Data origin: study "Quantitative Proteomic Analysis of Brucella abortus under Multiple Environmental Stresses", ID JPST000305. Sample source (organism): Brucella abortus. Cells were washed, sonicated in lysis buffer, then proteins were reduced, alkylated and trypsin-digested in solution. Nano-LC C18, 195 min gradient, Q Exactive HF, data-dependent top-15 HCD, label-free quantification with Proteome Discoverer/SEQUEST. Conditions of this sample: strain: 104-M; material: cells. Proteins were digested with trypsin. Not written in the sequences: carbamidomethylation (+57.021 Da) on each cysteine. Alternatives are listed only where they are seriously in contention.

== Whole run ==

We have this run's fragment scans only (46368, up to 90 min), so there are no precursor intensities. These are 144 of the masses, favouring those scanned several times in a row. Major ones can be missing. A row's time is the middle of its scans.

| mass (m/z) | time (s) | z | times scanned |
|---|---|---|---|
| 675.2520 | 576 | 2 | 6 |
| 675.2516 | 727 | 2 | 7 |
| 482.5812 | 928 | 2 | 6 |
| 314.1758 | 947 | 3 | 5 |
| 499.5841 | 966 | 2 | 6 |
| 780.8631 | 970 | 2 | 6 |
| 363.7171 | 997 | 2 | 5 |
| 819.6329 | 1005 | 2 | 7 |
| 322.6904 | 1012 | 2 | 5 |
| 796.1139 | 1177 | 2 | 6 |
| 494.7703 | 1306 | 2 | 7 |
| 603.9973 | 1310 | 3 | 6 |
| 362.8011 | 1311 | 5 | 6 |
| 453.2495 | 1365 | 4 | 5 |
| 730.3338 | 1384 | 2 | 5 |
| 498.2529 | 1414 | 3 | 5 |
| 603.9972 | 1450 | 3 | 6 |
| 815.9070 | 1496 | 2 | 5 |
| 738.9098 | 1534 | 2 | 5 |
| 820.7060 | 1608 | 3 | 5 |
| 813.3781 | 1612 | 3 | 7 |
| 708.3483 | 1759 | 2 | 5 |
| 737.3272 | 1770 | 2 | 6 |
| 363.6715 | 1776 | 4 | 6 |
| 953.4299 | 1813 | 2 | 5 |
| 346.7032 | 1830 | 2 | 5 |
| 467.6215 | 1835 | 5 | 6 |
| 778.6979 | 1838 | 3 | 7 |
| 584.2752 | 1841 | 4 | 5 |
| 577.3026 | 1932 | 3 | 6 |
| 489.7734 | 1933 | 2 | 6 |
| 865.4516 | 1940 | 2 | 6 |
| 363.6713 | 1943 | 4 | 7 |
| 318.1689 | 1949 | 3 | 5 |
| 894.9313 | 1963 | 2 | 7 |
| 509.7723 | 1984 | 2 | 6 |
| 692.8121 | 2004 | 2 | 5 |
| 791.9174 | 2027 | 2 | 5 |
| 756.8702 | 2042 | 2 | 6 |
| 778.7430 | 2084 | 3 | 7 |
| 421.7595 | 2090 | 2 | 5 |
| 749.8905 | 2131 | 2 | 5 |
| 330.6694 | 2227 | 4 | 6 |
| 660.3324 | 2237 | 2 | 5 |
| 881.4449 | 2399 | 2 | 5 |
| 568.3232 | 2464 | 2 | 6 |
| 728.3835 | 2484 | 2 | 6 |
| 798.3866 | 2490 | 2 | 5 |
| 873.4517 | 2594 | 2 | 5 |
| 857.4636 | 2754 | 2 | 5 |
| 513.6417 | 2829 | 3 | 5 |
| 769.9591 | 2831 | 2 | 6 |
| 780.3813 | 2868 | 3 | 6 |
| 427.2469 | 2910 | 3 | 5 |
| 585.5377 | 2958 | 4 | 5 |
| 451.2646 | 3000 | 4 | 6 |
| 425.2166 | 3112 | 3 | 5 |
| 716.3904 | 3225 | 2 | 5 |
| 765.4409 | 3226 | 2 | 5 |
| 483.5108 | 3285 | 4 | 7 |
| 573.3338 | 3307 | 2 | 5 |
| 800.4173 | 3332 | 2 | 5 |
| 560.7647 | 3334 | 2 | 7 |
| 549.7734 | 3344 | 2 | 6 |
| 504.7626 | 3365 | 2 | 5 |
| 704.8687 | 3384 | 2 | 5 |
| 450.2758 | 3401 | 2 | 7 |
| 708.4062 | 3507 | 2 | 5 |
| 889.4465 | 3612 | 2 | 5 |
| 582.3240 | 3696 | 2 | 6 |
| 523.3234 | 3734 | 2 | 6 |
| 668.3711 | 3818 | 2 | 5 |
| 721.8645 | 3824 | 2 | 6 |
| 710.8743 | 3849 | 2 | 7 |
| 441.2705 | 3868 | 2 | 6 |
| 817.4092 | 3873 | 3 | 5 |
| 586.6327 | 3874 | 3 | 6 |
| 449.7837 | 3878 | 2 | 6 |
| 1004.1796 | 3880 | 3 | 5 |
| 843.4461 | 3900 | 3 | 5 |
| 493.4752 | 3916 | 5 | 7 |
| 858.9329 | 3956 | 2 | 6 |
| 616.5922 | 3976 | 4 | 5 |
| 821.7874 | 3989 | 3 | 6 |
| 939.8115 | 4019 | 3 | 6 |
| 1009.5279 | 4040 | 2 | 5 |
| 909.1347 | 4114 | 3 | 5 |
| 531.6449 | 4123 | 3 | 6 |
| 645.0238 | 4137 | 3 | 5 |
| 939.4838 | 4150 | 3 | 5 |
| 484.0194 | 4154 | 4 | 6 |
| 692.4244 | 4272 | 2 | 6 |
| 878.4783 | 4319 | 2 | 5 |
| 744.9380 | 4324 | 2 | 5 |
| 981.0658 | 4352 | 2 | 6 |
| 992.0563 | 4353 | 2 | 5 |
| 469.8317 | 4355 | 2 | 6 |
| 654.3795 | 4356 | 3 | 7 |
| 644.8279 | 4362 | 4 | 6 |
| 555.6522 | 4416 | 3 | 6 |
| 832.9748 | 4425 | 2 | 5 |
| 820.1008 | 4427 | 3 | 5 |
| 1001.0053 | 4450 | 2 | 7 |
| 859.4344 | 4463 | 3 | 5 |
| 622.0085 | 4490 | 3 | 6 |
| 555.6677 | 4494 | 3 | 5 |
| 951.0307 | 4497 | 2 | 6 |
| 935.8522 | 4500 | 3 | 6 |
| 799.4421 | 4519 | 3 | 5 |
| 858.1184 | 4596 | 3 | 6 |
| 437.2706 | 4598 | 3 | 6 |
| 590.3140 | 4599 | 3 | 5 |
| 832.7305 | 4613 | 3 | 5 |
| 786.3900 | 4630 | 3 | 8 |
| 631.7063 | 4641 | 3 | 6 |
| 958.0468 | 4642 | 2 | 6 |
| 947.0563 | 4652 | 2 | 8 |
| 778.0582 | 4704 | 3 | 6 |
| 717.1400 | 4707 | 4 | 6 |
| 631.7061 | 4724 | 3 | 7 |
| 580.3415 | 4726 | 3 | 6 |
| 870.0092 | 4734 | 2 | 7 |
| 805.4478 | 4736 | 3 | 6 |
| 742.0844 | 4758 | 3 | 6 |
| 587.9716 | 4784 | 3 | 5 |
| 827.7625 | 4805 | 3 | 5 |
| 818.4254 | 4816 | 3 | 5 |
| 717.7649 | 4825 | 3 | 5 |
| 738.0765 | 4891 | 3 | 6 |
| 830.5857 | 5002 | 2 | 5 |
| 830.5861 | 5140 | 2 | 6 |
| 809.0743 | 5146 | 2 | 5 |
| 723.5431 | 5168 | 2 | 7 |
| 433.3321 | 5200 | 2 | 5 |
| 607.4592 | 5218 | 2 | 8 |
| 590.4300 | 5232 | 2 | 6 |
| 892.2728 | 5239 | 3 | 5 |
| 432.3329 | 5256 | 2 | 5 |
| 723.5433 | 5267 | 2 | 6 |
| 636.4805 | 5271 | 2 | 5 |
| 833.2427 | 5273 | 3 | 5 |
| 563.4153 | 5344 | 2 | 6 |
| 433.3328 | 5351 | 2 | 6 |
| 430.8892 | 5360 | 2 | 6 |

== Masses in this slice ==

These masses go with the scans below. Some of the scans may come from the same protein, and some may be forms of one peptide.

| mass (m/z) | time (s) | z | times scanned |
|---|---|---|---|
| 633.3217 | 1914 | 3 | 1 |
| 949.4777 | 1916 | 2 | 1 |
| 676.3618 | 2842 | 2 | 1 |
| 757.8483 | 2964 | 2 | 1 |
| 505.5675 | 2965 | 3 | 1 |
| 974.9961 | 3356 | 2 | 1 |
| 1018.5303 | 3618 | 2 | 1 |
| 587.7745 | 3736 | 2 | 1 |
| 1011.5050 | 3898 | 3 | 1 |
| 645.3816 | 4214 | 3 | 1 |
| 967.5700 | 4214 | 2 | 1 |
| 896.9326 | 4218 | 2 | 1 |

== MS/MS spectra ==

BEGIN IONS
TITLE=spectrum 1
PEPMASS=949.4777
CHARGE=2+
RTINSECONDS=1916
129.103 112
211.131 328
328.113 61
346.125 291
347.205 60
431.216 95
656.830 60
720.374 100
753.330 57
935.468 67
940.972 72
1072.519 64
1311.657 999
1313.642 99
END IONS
Best hit: ETDIKPAAHLTCVDATR
Est. probability: 90%
Source protein: Methylenetetrahydrofolate reductase (metF, Q57C59)
Annotation:
y12	1311.657
b3	346.125
y13++	720.374
prec-NH3++	940.972
y8	935.468
y9	1072.519
b3-H2O	328.113
y3	347.205

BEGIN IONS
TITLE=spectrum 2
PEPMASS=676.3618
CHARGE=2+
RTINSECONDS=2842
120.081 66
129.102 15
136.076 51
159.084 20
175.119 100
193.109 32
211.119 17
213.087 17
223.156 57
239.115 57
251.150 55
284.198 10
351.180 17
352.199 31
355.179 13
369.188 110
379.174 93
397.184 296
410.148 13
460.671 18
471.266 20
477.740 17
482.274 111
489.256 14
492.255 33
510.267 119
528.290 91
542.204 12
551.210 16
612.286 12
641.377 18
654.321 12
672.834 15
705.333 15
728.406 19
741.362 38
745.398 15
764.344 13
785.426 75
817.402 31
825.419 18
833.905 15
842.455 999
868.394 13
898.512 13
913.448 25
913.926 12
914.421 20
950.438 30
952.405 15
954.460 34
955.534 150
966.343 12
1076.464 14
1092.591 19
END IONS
Best hit: SATHIPAWLAER
Est. probability: 99%
Source protein: Methylenetetrahydrofolate reductase (metF, Q57C59)
Annotation:
y7	842.455
b4	397.184
y8	955.534
b5	510.267
a5	482.274
a4	369.188
y1	175.119
b4-H2O	379.174
int HI-CO	223.156
int TH	239.115
int HI	251.150
b5-H2O	492.255
int THI	352.199
y9	1092.591
y7-NH3	825.419
int TH-CO	211.119
y6	745.398
b9++	489.256
int PAW	355.179

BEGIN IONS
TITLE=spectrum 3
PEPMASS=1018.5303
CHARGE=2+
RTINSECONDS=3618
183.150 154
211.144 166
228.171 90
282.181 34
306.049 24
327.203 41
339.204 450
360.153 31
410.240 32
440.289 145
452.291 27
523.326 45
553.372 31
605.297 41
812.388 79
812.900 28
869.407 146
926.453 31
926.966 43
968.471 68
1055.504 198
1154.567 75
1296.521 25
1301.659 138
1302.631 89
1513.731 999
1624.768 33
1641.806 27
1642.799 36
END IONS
Best hit: LAPLQPDFVSVTYGAGGSTR
Est. probability: 99%
Source protein: Methylenetetrahydrofolate reductase (metF, Q57C59)
Annotation:
y15	1513.731
int PLQ	339.204
y11	1055.504
int PL	211.144
int PL-CO	183.150
y9	869.407
y13	1301.659
y16-H2O++	812.388
y12	1154.567
y10	968.471
b5	523.326
y7	605.297
y16 isotope	1642.799
b3	282.181
y16-NH3	1624.768
int APLQ	410.240
y18++	926.453
int PDF	360.153
y16-NH3++	812.900
y16	1641.806

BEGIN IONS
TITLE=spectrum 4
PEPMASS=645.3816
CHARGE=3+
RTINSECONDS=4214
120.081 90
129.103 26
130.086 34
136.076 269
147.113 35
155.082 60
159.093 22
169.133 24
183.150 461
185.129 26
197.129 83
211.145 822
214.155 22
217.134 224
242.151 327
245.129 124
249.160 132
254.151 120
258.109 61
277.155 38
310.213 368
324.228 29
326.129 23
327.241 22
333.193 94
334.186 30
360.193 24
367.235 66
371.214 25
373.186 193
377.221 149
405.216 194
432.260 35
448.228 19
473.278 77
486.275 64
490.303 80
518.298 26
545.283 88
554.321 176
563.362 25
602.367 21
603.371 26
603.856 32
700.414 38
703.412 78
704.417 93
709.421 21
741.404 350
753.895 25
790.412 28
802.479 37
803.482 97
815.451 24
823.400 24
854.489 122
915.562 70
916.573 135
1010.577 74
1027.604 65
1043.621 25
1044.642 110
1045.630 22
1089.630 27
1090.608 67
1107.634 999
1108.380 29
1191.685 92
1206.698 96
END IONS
Best hit: AGIYIPIVPGVLPVHNFK
Est. probability: 99%
Source protein: Methylenetetrahydrofolate reductase (metF, Q57C59)
Annotation:
y10	1107.634
int IP	211.145
int IP-CO	183.150
int PIV	310.213
y6	741.404
b3	242.151
imm Y	136.076
b4	405.216
y10++	554.321
a4	377.221
y7	854.489
int VPG	254.151
y11	1206.698
imm F	120.081
y4	545.283
int VP	197.129
a5	490.303
y9	1010.577
y10-NH3	1090.608
int IVPG	367.235
int PG	155.082
y13-NH3++	700.414
y2-NH3	277.155
y1	147.113
y1-NH3	130.086
y11++	603.856
int PVH	334.186
int IPI	324.228
b5	518.298
y1-H2O	129.103
int VP-CO	169.133
a3	214.155
int PVHN	448.228

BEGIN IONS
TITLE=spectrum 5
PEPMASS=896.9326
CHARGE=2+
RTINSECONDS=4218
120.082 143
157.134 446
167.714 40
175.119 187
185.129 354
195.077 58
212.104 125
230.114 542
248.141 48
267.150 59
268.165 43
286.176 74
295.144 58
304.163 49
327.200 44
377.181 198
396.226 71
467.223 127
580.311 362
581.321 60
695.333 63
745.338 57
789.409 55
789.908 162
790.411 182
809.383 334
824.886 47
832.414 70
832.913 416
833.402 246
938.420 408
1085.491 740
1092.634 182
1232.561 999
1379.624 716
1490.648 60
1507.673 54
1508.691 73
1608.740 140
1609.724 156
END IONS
Best hit: AITQFFFENDLYER
Est. probability: 99%
Source protein: Methylenetetrahydrofolate reductase (metF, Q57C59)
Annotation:
y9	1232.561
y8	1085.491
y10	1379.624
int TQ	230.114
a2	157.134
y7	938.420
y4	580.311
b2	185.129
y6	809.383
int TQF	377.181
y1	175.119
imm F	120.082
y12	1608.740
y3	467.223
int TQ-H2O	212.104
b3	286.176
b4-H2O	396.226
y5	695.333
y11-NH3	1490.648
int FF-CO	267.150
int FF	295.144
y11-H2O++	745.338
y11	1507.673
y2	304.163
b3-H2O	268.165

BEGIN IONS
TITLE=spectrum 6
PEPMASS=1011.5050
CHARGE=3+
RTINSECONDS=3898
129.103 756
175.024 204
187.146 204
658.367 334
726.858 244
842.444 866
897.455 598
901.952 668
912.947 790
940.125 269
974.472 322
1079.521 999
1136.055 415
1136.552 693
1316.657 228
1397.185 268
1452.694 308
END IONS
Best hit: no reliable match

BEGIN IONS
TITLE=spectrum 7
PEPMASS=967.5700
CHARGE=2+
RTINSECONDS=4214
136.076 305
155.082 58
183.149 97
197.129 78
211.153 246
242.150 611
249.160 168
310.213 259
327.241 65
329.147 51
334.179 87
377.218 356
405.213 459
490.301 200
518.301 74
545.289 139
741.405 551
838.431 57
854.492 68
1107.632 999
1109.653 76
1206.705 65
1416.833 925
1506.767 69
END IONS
Same neutral mass as scan 4, in a different charge state and at about the same time. Recurring here: scan 4's b3, b4, b5, y4, y6, y7, y10 and y11.
Best hit: AGIYIPIVPGVLPVHNFK
Est. probability: 90%
Source protein: Methylenetetrahydrofolate reductase (metF, Q57C59)
Annotation:
y10	1107.632
y13	1416.833
b3	242.150
y6	741.405
b4	405.213
a4	377.218
imm Y	136.076
int PIV	310.213
a5	490.301
y4	545.289
int GIY	334.179
int VP	197.129
b5	518.301
y7	854.492
y11	1206.705
int PG	155.082

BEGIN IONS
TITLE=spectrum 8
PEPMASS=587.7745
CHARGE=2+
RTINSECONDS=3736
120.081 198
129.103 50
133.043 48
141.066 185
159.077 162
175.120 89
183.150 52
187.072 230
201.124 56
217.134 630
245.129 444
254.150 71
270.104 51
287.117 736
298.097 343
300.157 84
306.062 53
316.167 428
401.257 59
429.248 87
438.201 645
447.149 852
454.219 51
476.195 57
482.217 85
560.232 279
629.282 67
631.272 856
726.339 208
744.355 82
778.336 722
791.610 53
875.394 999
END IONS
Best hit: ADLPFAICHM
Est. probability: 99%
Source protein: Methylenetetrahydrofolate reductase (metF, Q57C59)
Annotation:
y7	875.394
y5	631.272
y3	447.149
y2	287.117
y6	778.336
y7++	438.201
int PF-CO	217.134
int PF	245.129
int PFA	316.167
int CH	298.097
y4	560.232
b2	187.072
int PFAICH	726.339
imm F	120.081
a2	159.077
int LPFA	429.248
int AICH	482.217
b3	300.157
int CH-CO	270.104
imm C(cam)	133.043

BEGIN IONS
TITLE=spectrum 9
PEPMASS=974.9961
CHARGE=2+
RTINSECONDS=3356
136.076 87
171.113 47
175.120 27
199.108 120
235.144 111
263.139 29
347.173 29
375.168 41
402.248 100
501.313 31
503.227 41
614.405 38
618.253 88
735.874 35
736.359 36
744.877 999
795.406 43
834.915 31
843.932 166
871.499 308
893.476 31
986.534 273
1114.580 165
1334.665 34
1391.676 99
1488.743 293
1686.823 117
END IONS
Best hit: YVPTPGGYQN(deam)GAELVGGLR
Est. probability: 99%
Source protein: Methylenetetrahydrofolate reductase (metF, Q57C59)
Annotation:
y15++	744.877
y9	871.499
y15	1488.743
y10	986.534
y17++	843.932
y11	1114.580
int PT	199.108
y17	1686.823
a2	235.144
y4	402.248
y14	1391.676
int PGGYQN(deam)	618.253
imm Y	136.076
int GL	171.113
y16++	795.406
int PGGYQ	503.227
int PGGY	375.168
y6	614.405
y15-NH3++	736.359
y15-H2O++	735.874
y13	1334.665
y17-H2O++	834.915
y18++	893.476
y5	501.313
b2	263.139
y1	175.120

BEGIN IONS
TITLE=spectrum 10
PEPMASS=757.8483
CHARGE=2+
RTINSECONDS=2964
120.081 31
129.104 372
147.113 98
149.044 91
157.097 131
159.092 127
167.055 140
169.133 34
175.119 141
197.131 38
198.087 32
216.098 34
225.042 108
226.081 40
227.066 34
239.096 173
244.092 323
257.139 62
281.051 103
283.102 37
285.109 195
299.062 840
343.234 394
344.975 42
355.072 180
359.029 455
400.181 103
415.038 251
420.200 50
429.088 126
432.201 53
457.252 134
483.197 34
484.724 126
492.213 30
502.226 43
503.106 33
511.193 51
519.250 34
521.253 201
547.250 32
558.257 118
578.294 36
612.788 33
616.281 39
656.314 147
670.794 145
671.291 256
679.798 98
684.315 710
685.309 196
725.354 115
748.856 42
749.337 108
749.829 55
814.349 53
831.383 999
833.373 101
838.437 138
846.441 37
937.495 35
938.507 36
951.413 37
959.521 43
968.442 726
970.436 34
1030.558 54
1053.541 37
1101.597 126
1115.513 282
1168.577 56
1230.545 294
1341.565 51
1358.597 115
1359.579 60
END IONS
Best hit: GVQDFHFYTMNR
Est. probability: 99%
Source protein: Methylenetetrahydrofolate reductase (metF, Q57C59)
Annotation:
b7	831.383
y7	968.442
b6	684.315
a2	129.104
int QD	244.092
y9	1230.545
y8	1115.513
y10-NH3++	671.291
y4	521.253
a6	656.314
b11++	670.794
y1	175.119
b2	157.097
y7++	484.724
y8++	558.257
y10	1358.597
prec-NH3++	749.337
b4	400.181
y10++	679.798
b7-NH3	814.349
int FHF	432.201
y10-NH3	1341.565
y3	420.200
y7-NH3	951.413
int QD-CO	216.098
b5	547.250
imm F	120.081

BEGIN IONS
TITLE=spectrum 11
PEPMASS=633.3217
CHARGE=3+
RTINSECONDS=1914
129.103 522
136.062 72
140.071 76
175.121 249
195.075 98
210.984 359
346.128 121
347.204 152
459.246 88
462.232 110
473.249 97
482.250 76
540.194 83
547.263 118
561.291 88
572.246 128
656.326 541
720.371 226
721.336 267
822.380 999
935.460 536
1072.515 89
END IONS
Same neutral mass as scan 1, at another charge and at about the same time. Shared peaks include scan 1's b3, y3, y8, y9 and y13++.
Best hit: ETDIKPAAHLTCVDATR
Est. probability: 99%
Source protein: Methylenetetrahydrofolate reductase (metF, Q57C59)
Annotation:
y7	822.380
y12++	656.326
y8	935.460
y6	721.336
y1	175.121
y13++	720.371
y3	347.204
b3	346.128
y4	462.232
b9-H2O++	473.249
y9	1072.515
y5	561.291
b9++	482.250

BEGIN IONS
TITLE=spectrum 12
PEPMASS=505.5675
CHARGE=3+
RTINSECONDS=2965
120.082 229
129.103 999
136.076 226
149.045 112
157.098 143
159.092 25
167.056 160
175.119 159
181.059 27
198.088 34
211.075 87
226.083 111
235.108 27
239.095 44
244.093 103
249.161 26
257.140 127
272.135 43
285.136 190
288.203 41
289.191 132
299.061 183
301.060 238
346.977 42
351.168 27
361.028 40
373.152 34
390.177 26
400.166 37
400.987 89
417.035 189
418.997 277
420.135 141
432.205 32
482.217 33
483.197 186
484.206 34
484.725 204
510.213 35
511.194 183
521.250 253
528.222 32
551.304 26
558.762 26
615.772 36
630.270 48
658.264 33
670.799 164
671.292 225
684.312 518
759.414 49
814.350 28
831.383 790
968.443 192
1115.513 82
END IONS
The same neutral mass as scan 10, at another charge and at about the same time. The peaks in common include that scan's b6, b7, b11++, y1, y4, y7, y7++ and y8.
Best hit: GVQDFHFYTMNR
Est. probability: 99%
Source protein: Methylenetetrahydrofolate reductase (metF, Q57C59)
Annotation:
a2	129.103
b7	831.383
b6	684.312
y4	521.250
imm F	120.082
imm Y	136.076
y10-NH3++	671.292
y7++	484.725
y7	968.443
int FH	285.136
b11++	670.799
y1	175.119
b2	157.098
int FH-CO	257.140
int QD	244.093
y8	1115.513
y2-NH3	272.135
int DFH	400.166
y9++	615.772
int QDFH	528.222
int FHF	432.205
b7-NH3	814.350

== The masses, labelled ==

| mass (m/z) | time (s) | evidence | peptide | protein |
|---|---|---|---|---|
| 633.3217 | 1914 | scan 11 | ETDIKPAAHLTCVDATR | metF |
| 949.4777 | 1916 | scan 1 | ETDIKPAAHLTCVDATR | metF |
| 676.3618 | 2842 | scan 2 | SATHIPAWLAER | metF |
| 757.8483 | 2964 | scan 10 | GVQDFHFYTMNR | metF |
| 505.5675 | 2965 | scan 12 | GVQDFHFYTMNR | metF |
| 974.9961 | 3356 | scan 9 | YVPTPGGYQN(deam)GAELVGGLR | metF |
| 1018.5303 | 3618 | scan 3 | LAPLQPDFVSVTYGAGGSTR | metF |
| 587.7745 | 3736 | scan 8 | ADLPFAICHM | metF |
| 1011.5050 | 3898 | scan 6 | unknown | - |
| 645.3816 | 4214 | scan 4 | AGIYIPIVPGVLPVHNFK | metF |
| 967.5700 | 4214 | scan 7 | AGIYIPIVPGVLPVHNFK | metF |
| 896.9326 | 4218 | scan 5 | AITQFFFENDLYER | metF |

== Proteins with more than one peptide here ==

- Scans 1, 2, 3, 4, 5, 7, 8, 9, 10, 11 and 12: 8 peptides of Methylenetetrahydrofolate reductase (metF, Q57C59). These scans cover residues 41-60, 73-89, 122-140, 180-193, 201-218, 227-238 and 268-289 of its 303 residues.